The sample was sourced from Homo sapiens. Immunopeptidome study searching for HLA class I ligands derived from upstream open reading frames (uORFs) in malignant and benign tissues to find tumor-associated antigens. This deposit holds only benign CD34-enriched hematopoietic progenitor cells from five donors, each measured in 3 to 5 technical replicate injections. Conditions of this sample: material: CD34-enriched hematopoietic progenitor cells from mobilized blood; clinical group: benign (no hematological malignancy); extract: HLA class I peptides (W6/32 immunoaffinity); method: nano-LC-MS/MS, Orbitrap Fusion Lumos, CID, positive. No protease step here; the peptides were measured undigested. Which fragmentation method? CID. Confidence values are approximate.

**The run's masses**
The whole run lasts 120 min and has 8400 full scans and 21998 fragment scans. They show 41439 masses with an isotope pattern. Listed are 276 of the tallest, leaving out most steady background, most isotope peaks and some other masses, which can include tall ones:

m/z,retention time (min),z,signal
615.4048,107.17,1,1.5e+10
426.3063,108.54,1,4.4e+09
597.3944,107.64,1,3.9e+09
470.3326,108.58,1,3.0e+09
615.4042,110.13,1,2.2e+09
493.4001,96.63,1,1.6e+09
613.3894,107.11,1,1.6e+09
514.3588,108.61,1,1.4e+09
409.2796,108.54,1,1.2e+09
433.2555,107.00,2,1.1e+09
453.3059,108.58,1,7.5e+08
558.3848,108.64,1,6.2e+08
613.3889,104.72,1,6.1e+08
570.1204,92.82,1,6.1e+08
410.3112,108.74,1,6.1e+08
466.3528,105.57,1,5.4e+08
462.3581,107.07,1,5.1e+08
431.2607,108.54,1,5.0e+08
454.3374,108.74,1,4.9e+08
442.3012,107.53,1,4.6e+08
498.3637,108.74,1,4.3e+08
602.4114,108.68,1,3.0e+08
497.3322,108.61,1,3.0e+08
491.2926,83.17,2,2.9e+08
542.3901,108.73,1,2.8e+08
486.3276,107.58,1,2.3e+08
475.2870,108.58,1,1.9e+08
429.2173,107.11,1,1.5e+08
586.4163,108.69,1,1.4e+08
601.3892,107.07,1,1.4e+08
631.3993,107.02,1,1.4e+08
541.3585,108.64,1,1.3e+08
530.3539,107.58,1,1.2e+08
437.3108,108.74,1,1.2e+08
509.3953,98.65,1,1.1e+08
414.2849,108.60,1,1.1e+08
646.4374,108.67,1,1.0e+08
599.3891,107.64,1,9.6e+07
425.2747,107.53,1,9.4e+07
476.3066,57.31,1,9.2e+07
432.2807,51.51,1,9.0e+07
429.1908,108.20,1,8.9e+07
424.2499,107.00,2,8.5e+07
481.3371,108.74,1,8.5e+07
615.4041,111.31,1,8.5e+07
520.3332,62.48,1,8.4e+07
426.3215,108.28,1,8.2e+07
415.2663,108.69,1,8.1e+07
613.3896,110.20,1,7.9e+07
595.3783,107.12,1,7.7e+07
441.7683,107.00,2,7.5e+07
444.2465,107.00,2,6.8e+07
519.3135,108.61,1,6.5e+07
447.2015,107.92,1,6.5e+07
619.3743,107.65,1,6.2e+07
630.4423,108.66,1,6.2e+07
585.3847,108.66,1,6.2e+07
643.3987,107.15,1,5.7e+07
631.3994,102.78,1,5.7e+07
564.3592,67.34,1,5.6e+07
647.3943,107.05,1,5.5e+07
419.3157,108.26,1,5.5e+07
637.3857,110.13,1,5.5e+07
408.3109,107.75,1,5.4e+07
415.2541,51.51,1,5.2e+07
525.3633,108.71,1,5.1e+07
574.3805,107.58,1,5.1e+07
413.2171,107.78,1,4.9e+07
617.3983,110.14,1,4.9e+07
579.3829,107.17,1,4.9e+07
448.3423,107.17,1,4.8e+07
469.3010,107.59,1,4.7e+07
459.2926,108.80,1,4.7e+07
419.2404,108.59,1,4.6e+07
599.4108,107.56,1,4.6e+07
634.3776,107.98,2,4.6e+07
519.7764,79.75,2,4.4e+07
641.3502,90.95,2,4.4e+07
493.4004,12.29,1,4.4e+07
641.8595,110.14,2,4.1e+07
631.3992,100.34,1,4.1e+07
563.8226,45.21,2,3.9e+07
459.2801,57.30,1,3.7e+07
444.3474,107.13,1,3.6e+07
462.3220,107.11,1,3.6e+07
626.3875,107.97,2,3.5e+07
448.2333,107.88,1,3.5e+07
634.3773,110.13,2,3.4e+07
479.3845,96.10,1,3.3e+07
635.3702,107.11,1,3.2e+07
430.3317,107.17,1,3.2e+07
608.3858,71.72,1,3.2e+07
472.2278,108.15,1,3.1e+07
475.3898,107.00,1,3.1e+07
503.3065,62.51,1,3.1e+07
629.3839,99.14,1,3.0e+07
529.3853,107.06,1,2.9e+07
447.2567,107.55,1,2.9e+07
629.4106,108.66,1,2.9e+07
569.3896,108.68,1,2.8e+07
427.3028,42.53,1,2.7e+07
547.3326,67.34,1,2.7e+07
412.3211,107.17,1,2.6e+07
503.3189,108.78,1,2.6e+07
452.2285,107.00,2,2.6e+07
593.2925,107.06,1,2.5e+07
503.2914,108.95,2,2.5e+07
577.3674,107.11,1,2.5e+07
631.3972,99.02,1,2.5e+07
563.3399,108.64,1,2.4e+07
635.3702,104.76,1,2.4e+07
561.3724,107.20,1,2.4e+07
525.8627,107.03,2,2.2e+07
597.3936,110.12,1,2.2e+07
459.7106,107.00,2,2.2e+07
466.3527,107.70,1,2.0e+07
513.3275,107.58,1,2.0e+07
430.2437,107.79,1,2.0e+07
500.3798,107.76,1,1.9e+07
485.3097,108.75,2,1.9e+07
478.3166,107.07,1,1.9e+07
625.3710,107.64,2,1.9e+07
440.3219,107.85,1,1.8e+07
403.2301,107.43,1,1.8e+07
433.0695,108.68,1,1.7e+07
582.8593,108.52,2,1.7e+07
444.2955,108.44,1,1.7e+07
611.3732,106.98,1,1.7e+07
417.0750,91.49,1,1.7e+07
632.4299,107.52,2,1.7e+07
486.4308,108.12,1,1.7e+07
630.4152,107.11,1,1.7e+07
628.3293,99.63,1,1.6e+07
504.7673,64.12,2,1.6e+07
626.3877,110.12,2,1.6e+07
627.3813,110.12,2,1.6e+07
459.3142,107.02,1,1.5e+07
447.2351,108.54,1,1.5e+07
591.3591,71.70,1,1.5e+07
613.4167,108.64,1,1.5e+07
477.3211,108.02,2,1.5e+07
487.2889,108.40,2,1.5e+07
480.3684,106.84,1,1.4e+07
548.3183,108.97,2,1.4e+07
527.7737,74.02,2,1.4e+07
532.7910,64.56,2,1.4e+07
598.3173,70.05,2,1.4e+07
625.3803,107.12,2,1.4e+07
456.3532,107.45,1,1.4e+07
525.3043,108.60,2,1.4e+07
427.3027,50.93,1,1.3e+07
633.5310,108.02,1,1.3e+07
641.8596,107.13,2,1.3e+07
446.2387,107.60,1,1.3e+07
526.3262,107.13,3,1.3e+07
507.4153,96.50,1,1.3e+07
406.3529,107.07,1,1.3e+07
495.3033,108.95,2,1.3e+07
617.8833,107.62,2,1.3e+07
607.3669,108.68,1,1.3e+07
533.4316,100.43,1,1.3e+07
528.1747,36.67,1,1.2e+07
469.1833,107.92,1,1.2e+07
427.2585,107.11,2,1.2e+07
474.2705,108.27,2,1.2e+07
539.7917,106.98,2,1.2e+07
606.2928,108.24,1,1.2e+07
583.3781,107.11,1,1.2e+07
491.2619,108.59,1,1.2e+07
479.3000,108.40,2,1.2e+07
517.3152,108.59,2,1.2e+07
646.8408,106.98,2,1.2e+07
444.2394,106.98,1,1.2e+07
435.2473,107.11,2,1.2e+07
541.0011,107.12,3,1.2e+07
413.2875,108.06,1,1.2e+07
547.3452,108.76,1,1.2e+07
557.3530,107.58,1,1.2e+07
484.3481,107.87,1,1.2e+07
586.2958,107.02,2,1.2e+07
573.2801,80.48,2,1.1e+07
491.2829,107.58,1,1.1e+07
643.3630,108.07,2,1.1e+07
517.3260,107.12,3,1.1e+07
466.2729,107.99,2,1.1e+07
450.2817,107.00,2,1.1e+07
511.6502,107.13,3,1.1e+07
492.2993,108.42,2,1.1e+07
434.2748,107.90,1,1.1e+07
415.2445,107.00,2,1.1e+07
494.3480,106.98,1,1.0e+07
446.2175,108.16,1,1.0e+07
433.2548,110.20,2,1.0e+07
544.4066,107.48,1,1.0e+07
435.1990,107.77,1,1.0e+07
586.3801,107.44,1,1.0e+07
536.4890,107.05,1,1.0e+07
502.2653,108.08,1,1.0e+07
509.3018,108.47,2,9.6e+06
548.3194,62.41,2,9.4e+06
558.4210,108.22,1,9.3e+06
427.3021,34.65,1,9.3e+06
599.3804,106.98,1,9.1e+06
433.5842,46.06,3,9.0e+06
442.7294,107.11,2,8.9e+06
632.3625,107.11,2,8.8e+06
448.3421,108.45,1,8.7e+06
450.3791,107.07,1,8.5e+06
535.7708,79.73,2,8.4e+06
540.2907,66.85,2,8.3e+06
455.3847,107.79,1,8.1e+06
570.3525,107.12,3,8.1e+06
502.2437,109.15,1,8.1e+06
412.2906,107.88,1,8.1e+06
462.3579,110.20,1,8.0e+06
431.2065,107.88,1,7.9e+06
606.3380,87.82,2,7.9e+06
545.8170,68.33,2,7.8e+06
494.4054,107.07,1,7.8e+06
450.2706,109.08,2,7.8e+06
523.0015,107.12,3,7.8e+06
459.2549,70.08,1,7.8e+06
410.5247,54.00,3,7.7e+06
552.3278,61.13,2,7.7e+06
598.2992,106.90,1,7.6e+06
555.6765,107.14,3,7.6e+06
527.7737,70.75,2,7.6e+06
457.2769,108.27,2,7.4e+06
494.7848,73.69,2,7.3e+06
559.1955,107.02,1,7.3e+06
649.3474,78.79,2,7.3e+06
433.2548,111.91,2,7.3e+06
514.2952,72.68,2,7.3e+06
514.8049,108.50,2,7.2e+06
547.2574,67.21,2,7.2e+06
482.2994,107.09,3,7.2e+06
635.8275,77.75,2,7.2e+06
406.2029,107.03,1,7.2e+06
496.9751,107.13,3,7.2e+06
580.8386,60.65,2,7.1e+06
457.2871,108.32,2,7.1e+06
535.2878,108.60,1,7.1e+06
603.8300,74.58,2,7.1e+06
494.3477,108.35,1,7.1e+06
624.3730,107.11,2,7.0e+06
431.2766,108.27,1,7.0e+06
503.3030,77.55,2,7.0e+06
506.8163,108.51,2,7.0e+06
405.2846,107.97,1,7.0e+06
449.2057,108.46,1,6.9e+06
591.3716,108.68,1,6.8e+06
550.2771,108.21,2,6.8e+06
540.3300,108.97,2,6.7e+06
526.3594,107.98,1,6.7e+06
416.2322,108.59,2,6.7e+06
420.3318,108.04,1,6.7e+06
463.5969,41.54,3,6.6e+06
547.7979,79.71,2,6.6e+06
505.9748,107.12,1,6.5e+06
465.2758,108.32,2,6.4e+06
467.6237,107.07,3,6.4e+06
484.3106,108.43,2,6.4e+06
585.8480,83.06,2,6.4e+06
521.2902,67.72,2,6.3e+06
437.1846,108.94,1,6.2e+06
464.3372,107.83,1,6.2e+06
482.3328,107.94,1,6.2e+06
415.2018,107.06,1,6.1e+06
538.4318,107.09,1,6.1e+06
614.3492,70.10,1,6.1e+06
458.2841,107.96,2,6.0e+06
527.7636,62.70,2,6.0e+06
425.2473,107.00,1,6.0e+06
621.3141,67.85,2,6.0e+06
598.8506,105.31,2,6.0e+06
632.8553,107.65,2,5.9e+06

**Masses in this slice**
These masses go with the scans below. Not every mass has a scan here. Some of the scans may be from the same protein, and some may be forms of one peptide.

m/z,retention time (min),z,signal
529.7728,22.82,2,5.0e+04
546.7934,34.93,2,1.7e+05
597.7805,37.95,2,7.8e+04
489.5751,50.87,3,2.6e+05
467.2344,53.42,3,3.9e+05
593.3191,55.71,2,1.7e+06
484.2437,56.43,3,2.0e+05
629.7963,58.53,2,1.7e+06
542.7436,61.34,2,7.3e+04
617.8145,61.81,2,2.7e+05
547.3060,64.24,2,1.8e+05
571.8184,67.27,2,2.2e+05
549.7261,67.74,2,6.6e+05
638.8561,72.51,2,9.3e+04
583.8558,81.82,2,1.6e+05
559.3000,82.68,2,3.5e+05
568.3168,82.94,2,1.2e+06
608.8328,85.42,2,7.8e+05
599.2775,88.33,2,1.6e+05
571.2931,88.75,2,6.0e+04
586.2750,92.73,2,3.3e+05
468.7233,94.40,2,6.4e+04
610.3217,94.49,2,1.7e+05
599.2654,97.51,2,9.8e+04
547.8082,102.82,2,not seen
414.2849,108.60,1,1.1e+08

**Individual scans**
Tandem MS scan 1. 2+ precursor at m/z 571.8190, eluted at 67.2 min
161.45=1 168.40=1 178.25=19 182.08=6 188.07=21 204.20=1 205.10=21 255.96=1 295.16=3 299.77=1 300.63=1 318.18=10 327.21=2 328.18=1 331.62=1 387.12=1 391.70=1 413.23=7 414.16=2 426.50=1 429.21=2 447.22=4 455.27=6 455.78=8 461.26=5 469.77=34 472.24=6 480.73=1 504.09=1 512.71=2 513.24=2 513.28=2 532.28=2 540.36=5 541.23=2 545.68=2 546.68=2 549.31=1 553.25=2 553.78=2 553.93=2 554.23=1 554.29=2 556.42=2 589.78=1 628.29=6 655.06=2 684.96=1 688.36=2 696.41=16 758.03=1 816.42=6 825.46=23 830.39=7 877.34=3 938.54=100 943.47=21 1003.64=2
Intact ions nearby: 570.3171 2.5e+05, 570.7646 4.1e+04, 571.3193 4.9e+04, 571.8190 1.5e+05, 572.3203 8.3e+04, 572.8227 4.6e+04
Top hit: RAVQLQELW
How sure: 99%
Other possibilities: none
Source protein: Proteasome activator complex subunit 4 (PSME4, Q14997)
Peak annotations: 205.10 [y1] | 318.18 [y2] | 447.22 [y3] | 688.36 [y5] | 816.42 [y6] | 327.21 [b3] | 455.27 [b4] | 696.41 [b6] | 825.46 [b7] | 413.23 [b7²⁺] | 938.54 [b8] | 469.77 [b8²⁺] | 429.21 [y3-H2O] | 461.26 [b8-NH3²⁺]

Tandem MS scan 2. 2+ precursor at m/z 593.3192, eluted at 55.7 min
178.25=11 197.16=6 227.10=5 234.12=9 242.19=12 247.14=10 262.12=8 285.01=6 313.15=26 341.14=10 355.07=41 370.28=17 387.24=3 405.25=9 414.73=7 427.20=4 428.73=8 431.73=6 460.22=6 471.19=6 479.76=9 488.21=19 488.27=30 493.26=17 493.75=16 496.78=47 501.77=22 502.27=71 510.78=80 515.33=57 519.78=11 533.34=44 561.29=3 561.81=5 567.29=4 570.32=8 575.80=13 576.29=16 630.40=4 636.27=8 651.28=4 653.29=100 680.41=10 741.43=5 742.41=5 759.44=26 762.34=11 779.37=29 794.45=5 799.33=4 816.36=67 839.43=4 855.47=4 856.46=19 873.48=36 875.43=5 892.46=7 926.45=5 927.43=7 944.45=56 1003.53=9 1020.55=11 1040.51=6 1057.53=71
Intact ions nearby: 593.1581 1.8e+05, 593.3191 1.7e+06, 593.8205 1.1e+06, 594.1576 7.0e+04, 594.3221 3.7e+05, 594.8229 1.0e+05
Top hit: KIKYPENFF
How sure: 99%
Other possibilities: none
Source protein: Serine/threonine-protein phosphatase PP1-alpha catalytic subunit (PPP1CA, P62136) (or a close relative)
Peak annotations: 313.15 [y2] | 427.20 [y3] | 653.29 [y5] | 816.36 [y6] | 944.45 [y7] | 1057.53 [y8] | 242.19 [b2] | 370.28 [b3] | 533.34 [b4] | 630.40 [b5] | 759.44 [b6] | 873.48 [b7] | 1020.55 [b8] | 510.78 [b8²⁺] | 636.27 [y5-NH3] | 799.33 [y6-NH3] | 926.45 [y7-H2O] | 927.43 [y7-NH3] | 1040.51 [y8-NH3] | 515.33 [b4-H2O] | 741.43 [b6-H2O] | 742.41 [b6-NH3] | 855.47 [b7-H2O] | 856.46 [b7-NH3] | 428.73 [b7-NH3²⁺] | 1003.53 [b8-NH3] | 501.77 [b8-H2O²⁺] | 502.27 [b8-NH3²⁺] | 227.10 [internal PE] | 234.12 [internal NF-CO] | 262.12 [internal NF] | 341.14 [internal PEN] | 405.25 [internal IKY] | 488.21 [internal PENF]

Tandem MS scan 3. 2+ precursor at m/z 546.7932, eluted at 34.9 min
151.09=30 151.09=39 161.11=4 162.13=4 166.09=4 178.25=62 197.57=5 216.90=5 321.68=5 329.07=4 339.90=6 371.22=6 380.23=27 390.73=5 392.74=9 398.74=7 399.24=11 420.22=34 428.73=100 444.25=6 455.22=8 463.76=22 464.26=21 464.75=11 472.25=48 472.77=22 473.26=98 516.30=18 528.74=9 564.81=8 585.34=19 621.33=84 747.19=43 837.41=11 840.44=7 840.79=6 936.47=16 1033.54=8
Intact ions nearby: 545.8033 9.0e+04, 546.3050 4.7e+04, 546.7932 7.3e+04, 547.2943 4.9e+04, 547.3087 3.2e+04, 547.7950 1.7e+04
Top hit: RVSEIRDAF
How sure: 99%
Other possibilities: none
Source protein: Rho GTPase-activating protein 4 (ARHGAP4, P98171)
Peak annotations: 166.09 [y1] | 621.33 [y5] | 837.41 [y7] | 936.47 [y8] | 472.25 [b4] | 585.34 [b5] | 371.22 [b6²⁺] | 428.73 [b7²⁺] | 464.26 [b8²⁺] | 455.22 [b4-NH3] | 420.22 [b7-NH3²⁺] | 444.25 [a4]

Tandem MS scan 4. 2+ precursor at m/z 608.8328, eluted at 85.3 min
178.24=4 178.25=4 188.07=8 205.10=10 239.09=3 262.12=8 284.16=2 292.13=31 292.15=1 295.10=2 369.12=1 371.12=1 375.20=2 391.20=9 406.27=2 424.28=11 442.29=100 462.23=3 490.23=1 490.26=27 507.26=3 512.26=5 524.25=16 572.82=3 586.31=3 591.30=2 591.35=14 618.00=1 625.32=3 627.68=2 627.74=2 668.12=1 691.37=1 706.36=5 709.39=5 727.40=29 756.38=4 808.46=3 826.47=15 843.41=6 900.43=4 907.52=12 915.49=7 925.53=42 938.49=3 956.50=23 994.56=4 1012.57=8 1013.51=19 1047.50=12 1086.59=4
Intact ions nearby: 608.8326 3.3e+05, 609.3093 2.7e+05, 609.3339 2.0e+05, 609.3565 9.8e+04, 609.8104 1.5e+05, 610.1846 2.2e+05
Top hit: TTVPNTIVVSW
How sure: 99%
Other possibilities: none
Source protein: E3 SUMO-protein ligase PIAS1 (PIAS1, O75925)
Peak annotations: 205.10 [y1] | 292.13 [y2] | 391.20 [y3] | 490.26 [y4] | 915.49 [y8] | 727.40 [b7] | 826.47 [b8] | 925.53 [b9] | 1012.57 [b10] | 284.16 [b3-H2O] | 709.39 [b7-H2O] | 808.46 [b8-H2O] | 907.52 [b9-H2O] | 994.56 [b10-H2O]

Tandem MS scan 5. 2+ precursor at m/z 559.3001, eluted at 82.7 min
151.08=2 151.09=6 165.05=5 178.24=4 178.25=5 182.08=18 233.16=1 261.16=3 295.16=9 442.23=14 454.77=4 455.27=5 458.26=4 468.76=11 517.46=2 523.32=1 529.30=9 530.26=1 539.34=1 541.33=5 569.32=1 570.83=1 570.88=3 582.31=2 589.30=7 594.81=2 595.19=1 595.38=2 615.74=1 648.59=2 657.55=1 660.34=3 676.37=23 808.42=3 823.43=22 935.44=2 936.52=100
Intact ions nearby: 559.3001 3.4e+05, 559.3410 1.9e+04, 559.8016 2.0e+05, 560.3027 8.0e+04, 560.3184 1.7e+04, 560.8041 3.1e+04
Top hit: KSLEAFFLY
How sure: 99%
Other possibilities: none
Source protein: Gem-associated protein 5 (GEMIN5, Q8TEQ6)
Peak annotations: 182.08 [y1] | 295.16 [y2] | 442.23 [y3] | 589.30 [y4] | 660.34 [y5] | 458.26 [b4] | 529.30 [b5] | 676.37 [b6] | 823.43 [b7] | 936.52 [b8] | 468.76 [b8²⁺] | 233.16 [internal FL-CO] | 261.16 [internal FL]

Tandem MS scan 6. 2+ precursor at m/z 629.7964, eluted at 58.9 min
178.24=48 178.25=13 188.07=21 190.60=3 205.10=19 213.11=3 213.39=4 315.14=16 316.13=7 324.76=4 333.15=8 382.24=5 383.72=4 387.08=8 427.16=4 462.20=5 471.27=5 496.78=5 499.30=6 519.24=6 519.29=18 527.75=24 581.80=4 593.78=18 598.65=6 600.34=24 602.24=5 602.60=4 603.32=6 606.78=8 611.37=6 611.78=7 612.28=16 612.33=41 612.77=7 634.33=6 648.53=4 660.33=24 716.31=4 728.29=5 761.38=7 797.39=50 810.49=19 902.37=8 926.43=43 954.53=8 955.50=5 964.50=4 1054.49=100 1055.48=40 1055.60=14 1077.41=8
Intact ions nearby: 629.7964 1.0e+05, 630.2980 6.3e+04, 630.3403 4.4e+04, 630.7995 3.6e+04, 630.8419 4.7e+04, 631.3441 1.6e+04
Top hit: SLRNYYEQW
How sure: 99%
Other possibilities: none
Source protein: Heterogeneous nuclear ribonucleoproteins A2/B1 (HNRNPA2B1, P22626)
Peak annotations: 205.10 [y1] | 333.15 [y2] | 462.20 [y3] | 902.37 [y6] | 471.27 [b4] | 634.33 [b5] | 797.39 [b6] | 926.43 [b7] | 1054.49 [b8] | 527.75 [b8²⁺] | 315.14 [y2-H2O] | 316.13 [y2-NH3]
Likely co-fragmented peptide: RTIQTPIGSTW, charge 2, m/z 630.34; its peaks: 499.30 [b4] | 600.34 [b5] | 660.33 [y6] | 761.38 [y7] | 810.49 [b7] | 954.53 [b9]

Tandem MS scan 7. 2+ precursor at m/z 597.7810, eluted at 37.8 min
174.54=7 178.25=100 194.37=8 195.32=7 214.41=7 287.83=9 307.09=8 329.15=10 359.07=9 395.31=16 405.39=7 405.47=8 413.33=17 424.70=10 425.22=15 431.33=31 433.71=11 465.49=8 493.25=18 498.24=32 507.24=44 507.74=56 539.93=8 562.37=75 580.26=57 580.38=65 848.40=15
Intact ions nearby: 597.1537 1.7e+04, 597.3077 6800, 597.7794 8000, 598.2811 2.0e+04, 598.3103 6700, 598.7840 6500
Top hit: unknown

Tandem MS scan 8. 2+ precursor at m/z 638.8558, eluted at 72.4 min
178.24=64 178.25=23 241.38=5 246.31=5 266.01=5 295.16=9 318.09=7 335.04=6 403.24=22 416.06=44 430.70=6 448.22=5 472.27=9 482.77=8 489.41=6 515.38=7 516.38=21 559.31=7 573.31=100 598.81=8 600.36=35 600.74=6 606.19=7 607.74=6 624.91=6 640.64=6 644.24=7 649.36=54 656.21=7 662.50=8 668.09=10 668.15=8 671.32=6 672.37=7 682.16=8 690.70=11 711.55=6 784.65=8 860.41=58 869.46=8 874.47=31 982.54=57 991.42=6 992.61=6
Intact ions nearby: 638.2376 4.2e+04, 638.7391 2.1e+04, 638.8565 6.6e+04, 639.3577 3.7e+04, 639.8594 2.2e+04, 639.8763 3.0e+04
Top hit: RVFPQPGSLYL
How sure: 99%
Other possibilities: none
Source protein: Breast cancer type 2 susceptibility protein (BRCA2, P51587)
Peak annotations: 295.16 [y2] | 649.36 [y6] | 874.47 [y8] | 403.24 [b3] | 869.46 [b8] | 982.54 [b9] | 573.31 [b10²⁺] | 482.77 [b9-H2O²⁺]

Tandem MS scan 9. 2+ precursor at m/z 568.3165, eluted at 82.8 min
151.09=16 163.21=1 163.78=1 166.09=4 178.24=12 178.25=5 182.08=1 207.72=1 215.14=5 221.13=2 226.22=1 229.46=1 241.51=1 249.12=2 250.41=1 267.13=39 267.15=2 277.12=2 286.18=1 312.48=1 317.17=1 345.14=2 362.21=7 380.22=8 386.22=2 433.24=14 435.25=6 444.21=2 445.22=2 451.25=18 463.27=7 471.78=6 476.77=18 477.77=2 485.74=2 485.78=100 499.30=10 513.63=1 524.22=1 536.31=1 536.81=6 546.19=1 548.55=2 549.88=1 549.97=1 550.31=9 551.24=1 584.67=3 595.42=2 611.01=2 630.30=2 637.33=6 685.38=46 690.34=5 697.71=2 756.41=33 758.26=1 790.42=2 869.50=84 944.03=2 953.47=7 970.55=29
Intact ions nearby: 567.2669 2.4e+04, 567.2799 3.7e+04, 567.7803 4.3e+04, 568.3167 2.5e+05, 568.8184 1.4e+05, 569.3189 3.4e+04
Top hit: RTQLWALTF
How sure: 99%
Other possibilities: none
Source protein: Mediator of RNA polymerase II transcription subunit 23 (MED23, Q9ULK4)
Peak annotations: 166.09 [y1] | 267.13 [y2] | 380.22 [y3] | 451.25 [y4] | 637.33 [y5] | 386.22 [b3] | 499.30 [b4] | 685.38 [b5] | 756.41 [b6] | 869.50 [b7] | 435.25 [b7²⁺] | 970.55 [b8] | 485.78 [b8²⁺] | 249.12 [y2-H2O] | 362.21 [y3-H2O] | 433.24 [y4-H2O] | 476.77 [b8-H2O²⁺] | 215.14 [internal LT] | 286.18 [internal ALT]

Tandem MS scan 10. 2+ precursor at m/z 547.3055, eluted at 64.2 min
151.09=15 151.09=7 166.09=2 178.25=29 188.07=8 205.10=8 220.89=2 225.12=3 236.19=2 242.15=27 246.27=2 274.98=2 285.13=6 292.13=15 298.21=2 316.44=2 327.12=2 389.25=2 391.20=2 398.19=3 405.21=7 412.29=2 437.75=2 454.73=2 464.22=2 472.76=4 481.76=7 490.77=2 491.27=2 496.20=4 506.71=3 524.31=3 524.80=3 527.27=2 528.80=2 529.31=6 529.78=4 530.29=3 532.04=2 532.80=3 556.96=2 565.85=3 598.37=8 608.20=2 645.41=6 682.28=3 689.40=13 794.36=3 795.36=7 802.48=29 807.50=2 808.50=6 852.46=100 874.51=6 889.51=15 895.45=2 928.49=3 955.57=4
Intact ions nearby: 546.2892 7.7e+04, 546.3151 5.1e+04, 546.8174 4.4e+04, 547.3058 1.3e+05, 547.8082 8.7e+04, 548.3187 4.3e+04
Top hit: IQYGKIVSW
How sure: 99%
Other possibilities: none
Source protein: Peptidyl-prolyl cis-trans isomerase FKBP5 (FKBP5, Q13451)
Peak annotations: 205.10 [y1] | 292.13 [y2] | 391.20 [y3] | 689.40 [y6] | 852.46 [y7] | 490.77 [y8²⁺] | 242.15 [b2] | 405.21 [b3] | 802.48 [b7] | 889.51 [b8] | 225.12 [b2-NH3] | 491.27 [y8²⁺+i]
Likely co-fragmented peptide: KAVLWQDSF, charge 2, m/z 547.29; its peaks: 166.09 [y1] | 412.29 [b4] | 496.20 [y4] | 598.37 [b5] | 682.28 [y5] | 795.36 [y6] | 928.49 [b8]

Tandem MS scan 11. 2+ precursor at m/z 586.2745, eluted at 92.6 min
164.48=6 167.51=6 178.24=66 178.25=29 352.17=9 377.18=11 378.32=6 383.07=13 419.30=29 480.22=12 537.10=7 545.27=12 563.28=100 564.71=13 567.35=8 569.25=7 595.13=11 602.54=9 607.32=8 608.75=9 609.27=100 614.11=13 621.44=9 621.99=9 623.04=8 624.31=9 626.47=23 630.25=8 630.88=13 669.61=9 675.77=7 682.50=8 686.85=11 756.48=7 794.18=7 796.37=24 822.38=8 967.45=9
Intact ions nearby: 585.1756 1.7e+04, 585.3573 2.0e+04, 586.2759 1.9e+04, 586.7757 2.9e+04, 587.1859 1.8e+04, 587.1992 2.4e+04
Top hit: GTFASVEQFW
How sure: 99%
Other possibilities: none
Source protein: Eukaryotic translation initiation factor 4E type 2 (EIF4E2, O60573)
Peak annotations: 352.17 [y2] | 480.22 [y3] | 609.27 [y4] | 377.18 [b4] | 563.28 [b6] | 967.45 [b9] | 545.27 [b6-H2O]

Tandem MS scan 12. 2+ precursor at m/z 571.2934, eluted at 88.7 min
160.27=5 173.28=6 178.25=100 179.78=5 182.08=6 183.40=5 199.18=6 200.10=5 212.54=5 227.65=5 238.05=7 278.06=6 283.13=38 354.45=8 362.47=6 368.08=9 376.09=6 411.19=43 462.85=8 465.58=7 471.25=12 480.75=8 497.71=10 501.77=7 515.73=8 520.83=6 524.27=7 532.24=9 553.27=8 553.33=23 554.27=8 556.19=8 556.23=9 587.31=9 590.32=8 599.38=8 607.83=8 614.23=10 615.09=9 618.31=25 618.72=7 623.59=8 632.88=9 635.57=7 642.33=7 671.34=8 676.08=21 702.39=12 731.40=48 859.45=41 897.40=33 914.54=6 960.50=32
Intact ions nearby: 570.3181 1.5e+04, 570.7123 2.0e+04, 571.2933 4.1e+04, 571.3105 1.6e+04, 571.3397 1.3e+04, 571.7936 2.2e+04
Top hit: ILDEFLQTY
How sure: 99%
Other possibilities: none
Source protein: Sentrin-specific protease 3 (SENP3, Q9H4L4)
Peak annotations: 182.08 [y1] | 283.13 [y2] | 411.19 [y3] | 524.27 [y4] | 671.34 [y5] | 471.25 [b4] | 618.31 [b5] | 731.40 [b6] | 859.45 [b7] | 960.50 [b8] | 897.40 [y7-H2O] | 199.18 [a2] | 590.32 [a5]

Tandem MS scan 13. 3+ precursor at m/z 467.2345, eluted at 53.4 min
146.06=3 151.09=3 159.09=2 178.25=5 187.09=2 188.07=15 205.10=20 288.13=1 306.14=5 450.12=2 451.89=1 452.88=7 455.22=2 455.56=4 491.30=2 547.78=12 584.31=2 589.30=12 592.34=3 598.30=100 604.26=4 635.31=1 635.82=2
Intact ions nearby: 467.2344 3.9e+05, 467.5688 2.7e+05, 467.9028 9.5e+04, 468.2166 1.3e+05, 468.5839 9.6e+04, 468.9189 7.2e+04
Top hit: FGELEGVSKFTW
How sure: 80%
Other possibilities: something unlisted, probability 20%
Source protein: Cytidine and dCMP deaminase domain-containing protein 1 (CDADC1, Q9BWV3), if the peptide is right
Peak annotations: 306.14 [y2] | 205.10 [b2] | 547.78 [b10²⁺] | 598.30 [b11²⁺] | 288.13 [y2-H2O] | 187.09 [b2-H2O] | 589.30 [b11-H2O²⁺] | 159.09 [imm(W)]

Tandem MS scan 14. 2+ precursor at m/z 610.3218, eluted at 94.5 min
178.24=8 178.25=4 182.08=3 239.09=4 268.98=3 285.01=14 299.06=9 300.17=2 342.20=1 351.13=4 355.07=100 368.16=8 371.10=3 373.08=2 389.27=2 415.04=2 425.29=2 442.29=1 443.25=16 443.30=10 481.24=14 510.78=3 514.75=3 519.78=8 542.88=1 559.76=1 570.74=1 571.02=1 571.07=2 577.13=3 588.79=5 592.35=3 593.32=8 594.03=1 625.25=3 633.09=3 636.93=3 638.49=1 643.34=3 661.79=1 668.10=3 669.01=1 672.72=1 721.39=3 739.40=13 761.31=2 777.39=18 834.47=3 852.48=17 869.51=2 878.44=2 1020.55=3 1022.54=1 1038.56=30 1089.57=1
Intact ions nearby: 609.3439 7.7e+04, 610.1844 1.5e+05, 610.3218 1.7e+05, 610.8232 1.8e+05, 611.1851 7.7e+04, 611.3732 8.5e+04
Top hit: LLDTPAQLWY
How sure: 99%
Other possibilities: none
Source protein: General transcription factor IIH subunit 4 (GTF2H4, Q92759)
Peak annotations: 182.08 [y1] | 368.16 [y2] | 481.24 [y3] | 777.39 [y6] | 878.44 [y7] | 342.20 [b3] | 443.25 [b4] | 739.40 [b7] | 852.48 [b8] | 1038.56 [b9] | 593.32 [b6-H2O] | 721.39 [b7-H2O] | 834.47 [b8-H2O] | 1020.55 [b9-H2O]

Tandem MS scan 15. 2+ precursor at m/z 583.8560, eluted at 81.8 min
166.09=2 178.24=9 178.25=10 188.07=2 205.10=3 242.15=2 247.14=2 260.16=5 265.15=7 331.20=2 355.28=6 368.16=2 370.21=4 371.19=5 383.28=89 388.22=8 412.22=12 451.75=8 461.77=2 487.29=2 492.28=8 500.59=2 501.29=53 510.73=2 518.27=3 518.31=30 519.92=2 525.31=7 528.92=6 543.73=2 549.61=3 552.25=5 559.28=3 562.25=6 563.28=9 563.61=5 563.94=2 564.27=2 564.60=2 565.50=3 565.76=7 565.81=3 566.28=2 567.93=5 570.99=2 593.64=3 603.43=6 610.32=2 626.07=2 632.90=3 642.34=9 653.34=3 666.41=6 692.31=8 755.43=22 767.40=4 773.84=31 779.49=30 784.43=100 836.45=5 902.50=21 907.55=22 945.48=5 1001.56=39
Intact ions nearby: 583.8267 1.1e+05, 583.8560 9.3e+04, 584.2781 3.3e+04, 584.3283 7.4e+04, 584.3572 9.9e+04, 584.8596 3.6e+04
Top hit: RIIPWIQQL
How sure: 99%
Other possibilities: none
Source protein: Mediator of RNA polymerase II transcription subunit 14 (MED14, O60244)
Peak annotations: 260.16 [y2] | 388.22 [y3] | 784.43 [y6] | 383.28 [b3] | 666.41 [b5] | 779.49 [b6] | 907.55 [b7] | 518.31 [b8²⁺] | 242.15 [y2-H2O] | 370.21 [y3-H2O] | 371.19 [y3-NH3] | 767.40 [y6-NH3] | 355.28 [a3] | 653.34 [internal PWIQQ]
Likely co-fragmented peptide: KTTPDVIFVF, charge 2, m/z 583.83; its peaks: 166.09 [y1] | 265.15 [y2] | 331.20 [b3] | 412.22 [y3] | 525.31 [y4] | 642.34 [b6] | 755.43 [b7] | 836.45 [y7] | 902.50 [b8] | 1001.56 [b9]

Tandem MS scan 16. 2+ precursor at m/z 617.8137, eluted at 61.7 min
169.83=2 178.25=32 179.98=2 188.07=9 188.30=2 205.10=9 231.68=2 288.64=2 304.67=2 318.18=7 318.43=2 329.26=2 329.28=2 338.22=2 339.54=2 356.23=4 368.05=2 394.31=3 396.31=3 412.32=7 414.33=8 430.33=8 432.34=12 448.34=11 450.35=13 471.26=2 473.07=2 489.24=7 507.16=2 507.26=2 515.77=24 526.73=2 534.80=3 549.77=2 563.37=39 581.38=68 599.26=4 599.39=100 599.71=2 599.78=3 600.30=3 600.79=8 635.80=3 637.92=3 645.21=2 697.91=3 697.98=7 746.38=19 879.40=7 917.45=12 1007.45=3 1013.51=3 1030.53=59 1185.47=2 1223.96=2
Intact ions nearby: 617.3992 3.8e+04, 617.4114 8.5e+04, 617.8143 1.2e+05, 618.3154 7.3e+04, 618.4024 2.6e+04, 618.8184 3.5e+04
Top hit: KVQDFQGNLW
How sure: 99%
Other possibilities: none
Source protein: tRNA (32-2'-O)-methyltransferase regulator THADA (THADA, Q6YHU6)
Peak annotations: 205.10 [y1] | 318.18 [y2] | 489.24 [y4] | 879.40 [y7] | 1007.45 [y8] | 356.23 [b3] | 471.26 [b4] | 746.38 [b6] | 917.45 [b8] | 1030.53 [b9] | 515.77 [b9²⁺] | 338.22 [b3-H2O] | 1013.51 [b9-NH3] | 507.26 [b9-NH3²⁺]

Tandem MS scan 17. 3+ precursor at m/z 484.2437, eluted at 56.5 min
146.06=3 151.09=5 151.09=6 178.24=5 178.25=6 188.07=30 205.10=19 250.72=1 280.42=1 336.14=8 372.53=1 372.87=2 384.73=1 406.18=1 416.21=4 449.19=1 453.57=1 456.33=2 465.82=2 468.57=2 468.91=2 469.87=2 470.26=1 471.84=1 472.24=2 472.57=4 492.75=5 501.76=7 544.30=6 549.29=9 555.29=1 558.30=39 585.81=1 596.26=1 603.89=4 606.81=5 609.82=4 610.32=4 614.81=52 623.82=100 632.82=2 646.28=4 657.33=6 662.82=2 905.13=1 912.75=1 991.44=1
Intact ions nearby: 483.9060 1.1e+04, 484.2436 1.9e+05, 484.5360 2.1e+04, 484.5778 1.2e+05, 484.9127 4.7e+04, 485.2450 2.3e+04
Top hit: HTWNGIRHLMW
How sure: 99%
Other possibilities: none
Source protein: Succinate dehydrogenase cytochrome b560 subunit, mitochondrial (SDHC, Q99643)
Peak annotations: 205.10 [y1] | 336.14 [y2] | 606.81 [y9²⁺] | 657.33 [y10²⁺] | 596.26 [b5] | 501.76 [b8²⁺] | 558.30 [b9²⁺] | 623.82 [b10²⁺] | 492.75 [b8-H2O²⁺] | 549.29 [b9-H2O²⁺] | 614.81 [b10-H2O²⁺]

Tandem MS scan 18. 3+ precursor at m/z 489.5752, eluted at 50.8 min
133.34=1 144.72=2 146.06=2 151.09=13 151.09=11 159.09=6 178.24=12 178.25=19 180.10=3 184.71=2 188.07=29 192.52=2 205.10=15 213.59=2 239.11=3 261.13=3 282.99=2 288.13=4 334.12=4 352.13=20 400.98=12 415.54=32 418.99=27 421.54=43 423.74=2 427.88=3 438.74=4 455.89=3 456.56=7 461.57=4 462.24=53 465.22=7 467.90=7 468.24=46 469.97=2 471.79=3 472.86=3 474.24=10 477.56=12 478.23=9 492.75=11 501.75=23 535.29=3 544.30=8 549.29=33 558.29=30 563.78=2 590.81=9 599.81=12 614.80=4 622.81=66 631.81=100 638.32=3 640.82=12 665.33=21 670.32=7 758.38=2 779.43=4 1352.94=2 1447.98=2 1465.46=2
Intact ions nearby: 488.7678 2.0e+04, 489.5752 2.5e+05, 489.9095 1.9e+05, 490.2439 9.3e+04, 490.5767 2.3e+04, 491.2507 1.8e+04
Relative to scan 17, this peptide measures about 15.99 Da heavier. Shared peaks include that scan's b8²⁺, b9²⁺ and y1. Moved by the same mass, divided by the ion's charge: that scan's b10²⁺ to 631.81, y2 to 352.13, y9²⁺ to 614.80, y10²⁺ to 665.33.
Top hit: HTWNGIRHLM[+15.9949]W
How sure: 99%
Other possibilities: none
Source protein: Succinate dehydrogenase cytochrome b560 subunit, mitochondrial (SDHC, Q99643)
Peak annotations: 205.10 [y1] | 352.13 [y2] | 465.22 [y3] | 758.38 [y5] | 614.80 [y9²⁺] | 665.33 [y10²⁺] | 239.11 [b2] | 501.75 [b8²⁺] | 558.29 [b9²⁺] | 631.81 [b10²⁺] | 288.13 [y2-CH4SO] | 334.12 [y2-H2O] | 492.75 [b8-H2O²⁺] | 549.29 [b9-H2O²⁺] | 622.81 [b10-H2O²⁺] | 468.24 [precursor-CH4SO³⁺] | 261.13 [internal LM[+15.9949]] | 159.09 [imm(W)]

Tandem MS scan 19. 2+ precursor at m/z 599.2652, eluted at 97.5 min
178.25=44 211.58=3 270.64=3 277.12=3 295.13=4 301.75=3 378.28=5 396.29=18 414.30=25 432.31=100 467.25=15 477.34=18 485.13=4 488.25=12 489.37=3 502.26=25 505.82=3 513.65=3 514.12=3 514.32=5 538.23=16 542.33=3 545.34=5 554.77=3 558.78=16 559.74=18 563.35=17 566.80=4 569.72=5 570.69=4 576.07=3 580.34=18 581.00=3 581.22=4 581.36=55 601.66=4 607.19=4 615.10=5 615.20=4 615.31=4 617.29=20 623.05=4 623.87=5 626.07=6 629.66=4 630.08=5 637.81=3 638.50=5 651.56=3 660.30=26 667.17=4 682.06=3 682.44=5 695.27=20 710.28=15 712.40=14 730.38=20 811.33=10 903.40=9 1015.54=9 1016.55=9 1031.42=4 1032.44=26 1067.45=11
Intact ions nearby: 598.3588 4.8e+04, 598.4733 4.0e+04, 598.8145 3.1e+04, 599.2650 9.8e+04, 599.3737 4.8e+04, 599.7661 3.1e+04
Top hit: ISWTGDGWEF
How sure: 99%
Other possibilities: none
Source protein: Protein C-ets-1 (ETS1, P14921) (or a close relative)
Peak annotations: 295.13 [y2] | 538.23 [y4] | 710.28 [y6] | 811.33 [y7] | 488.25 [b4] | 660.30 [b6] | 903.40 [b8] | 1032.44 [b9] | 277.12 [y2-H2O]
Likely co-fragmented peptide: FSDPGLLTALY, charge 2, m/z 598.81; its peaks: 467.25 [y4] | 580.34 [y5] | 617.29 [b6] | 730.38 [b7] | 1015.54 [b10]

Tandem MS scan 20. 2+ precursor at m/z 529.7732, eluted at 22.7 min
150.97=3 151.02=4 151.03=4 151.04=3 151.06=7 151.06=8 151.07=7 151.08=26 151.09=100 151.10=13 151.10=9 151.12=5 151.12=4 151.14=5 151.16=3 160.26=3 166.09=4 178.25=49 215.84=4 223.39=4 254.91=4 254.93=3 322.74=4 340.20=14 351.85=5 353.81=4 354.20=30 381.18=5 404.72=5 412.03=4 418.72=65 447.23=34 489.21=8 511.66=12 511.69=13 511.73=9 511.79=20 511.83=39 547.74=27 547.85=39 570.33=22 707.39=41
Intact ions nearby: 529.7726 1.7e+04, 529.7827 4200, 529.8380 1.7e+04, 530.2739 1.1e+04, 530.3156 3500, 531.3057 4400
Top hit: unassigned

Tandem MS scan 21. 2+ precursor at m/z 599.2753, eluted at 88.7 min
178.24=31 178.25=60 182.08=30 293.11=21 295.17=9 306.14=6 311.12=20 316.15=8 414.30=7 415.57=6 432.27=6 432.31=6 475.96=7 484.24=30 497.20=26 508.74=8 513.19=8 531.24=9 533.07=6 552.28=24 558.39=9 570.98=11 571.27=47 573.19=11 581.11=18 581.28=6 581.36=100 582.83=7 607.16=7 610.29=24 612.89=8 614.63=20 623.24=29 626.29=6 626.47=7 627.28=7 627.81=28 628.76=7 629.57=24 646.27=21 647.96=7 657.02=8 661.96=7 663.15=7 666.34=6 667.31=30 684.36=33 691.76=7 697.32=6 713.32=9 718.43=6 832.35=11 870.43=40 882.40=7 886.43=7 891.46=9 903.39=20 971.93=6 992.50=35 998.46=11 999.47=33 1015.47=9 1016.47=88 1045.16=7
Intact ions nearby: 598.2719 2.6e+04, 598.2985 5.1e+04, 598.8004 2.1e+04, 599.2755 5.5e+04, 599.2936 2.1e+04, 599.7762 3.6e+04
Top hit: NTDSLDWALY
How sure: 99%
Other possibilities: none
Source protein: Complement component 1 Q subcomponent-binding protein, mitochondrial (C1QBP, Q07021)
Peak annotations: 182.08 [y1] | 295.17 [y2] | 552.28 [y4] | 667.31 [y5] | 531.24 [b5] | 646.27 [b6] | 832.35 [b7] | 903.39 [b8] | 1016.47 [b9] | 998.46 [b9-H2O] | 316.15 [internal DSL]

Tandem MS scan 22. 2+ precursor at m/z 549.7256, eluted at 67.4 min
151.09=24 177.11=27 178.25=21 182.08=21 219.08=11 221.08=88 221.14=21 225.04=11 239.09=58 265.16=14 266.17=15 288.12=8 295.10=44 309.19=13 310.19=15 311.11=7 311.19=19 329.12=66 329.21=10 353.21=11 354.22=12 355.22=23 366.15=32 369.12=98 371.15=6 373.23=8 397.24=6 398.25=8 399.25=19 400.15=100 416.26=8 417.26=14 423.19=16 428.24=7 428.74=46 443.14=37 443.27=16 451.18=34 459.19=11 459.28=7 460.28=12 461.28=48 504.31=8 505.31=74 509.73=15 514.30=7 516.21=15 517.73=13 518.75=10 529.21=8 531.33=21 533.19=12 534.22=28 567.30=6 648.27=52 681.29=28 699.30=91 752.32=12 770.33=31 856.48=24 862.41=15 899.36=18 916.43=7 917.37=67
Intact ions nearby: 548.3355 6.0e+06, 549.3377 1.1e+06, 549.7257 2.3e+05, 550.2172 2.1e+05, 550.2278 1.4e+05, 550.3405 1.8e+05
Top hit: ATDYTFAM[+15.9949]Y
How sure: 99%
Other possibilities: none
Source protein: G1/S-specific cyclin-D3 (CCND3, P30281)
Peak annotations: 182.08 [y1] | 329.12 [y2] | 400.15 [y3] | 648.27 [y5] | 288.12 [b3] | 451.18 [b4] | 699.30 [b6] | 770.33 [b7] | 917.37 [b8] | 311.11 [y2-H2O] | 529.21 [y4-H2O] | 534.22 [b5-H2O] | 681.29 [b6-H2O] | 752.32 [b7-H2O] | 899.36 [b8-H2O] | 423.19 [a4] | 517.73 [precursor-CH4SO²⁺] | 366.15 [internal FAM[+15.9949]]

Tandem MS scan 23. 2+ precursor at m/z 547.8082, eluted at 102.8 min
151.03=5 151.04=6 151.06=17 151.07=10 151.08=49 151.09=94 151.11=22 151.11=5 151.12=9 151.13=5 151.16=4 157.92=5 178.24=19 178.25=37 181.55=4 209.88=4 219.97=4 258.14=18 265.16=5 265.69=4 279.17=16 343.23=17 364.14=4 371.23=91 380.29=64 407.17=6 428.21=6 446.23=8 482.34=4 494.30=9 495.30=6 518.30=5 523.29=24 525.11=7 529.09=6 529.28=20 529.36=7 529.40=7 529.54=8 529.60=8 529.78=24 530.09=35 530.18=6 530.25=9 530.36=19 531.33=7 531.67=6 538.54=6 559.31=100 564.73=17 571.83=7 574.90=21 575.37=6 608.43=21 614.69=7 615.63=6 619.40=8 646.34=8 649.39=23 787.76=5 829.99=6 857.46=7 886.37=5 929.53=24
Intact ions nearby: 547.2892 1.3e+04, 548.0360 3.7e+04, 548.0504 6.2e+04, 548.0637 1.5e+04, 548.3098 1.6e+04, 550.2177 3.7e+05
Top hit: GTSSLISGLIF
How sure: 99%
Other possibilities: none
Source protein: Suppressor of tumorigenicity 7 protein-like (ST7L, Q8TDW4)
Peak annotations: 279.17 [y2] | 649.39 [y6] | 446.23 [b5] | 559.31 [b6] | 646.34 [b7] | 929.53 [b10] | 518.30 [y5-H2O] | 428.21 [b5-H2O]

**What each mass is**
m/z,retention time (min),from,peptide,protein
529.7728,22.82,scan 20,no label,-
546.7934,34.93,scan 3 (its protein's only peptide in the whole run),RVSEIRDAF,ARHGAP4 (rests on one peptide)
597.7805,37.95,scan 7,no label,-
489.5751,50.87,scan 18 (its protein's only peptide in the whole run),HTWNGIRHLM[+15.9949]W,SDHC (rests on one peptide)
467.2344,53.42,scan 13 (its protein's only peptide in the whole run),FGELEGVSKFTW (uncertain),"CDADC1, if the peptide is right (rests on one peptide)"
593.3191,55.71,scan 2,KIKYPENFF,PPP1CA (or a close relative)
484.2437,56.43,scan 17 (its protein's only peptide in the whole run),HTWNGIRHLMW,SDHC (rests on one peptide)
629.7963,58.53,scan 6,SLRNYYEQW,HNRNPA2B1
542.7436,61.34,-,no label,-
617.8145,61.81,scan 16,KVQDFQGNLW,THADA
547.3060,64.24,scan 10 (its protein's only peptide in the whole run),IQYGKIVSW,FKBP5 (rests on one peptide)
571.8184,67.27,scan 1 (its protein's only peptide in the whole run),RAVQLQELW,PSME4 (rests on one peptide)
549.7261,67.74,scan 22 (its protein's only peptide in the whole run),ATDYTFAM[+15.9949]Y,CCND3 (rests on one peptide)
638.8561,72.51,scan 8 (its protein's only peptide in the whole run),RVFPQPGSLYL,BRCA2 (rests on one peptide)
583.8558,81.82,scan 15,RIIPWIQQL,MED14
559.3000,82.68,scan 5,KSLEAFFLY,GEMIN5
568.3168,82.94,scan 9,RTQLWALTF,MED23
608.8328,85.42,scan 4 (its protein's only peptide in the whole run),TTVPNTIVVSW,PIAS1 (rests on one peptide)
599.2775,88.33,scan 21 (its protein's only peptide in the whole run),NTDSLDWALY,C1QBP (rests on one peptide)
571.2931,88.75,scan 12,ILDEFLQTY,SENP3
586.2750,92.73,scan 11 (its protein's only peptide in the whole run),GTFASVEQFW,EIF4E2 (rests on one peptide)
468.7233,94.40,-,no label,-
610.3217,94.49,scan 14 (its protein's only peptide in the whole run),LLDTPAQLWY,GTF2H4 (rests on one peptide)
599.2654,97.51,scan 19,ISWTGDGWEF,ETS1 (or a close relative)
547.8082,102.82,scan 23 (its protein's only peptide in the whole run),GTSSLISGLIF,ST7L (rests on one peptide)
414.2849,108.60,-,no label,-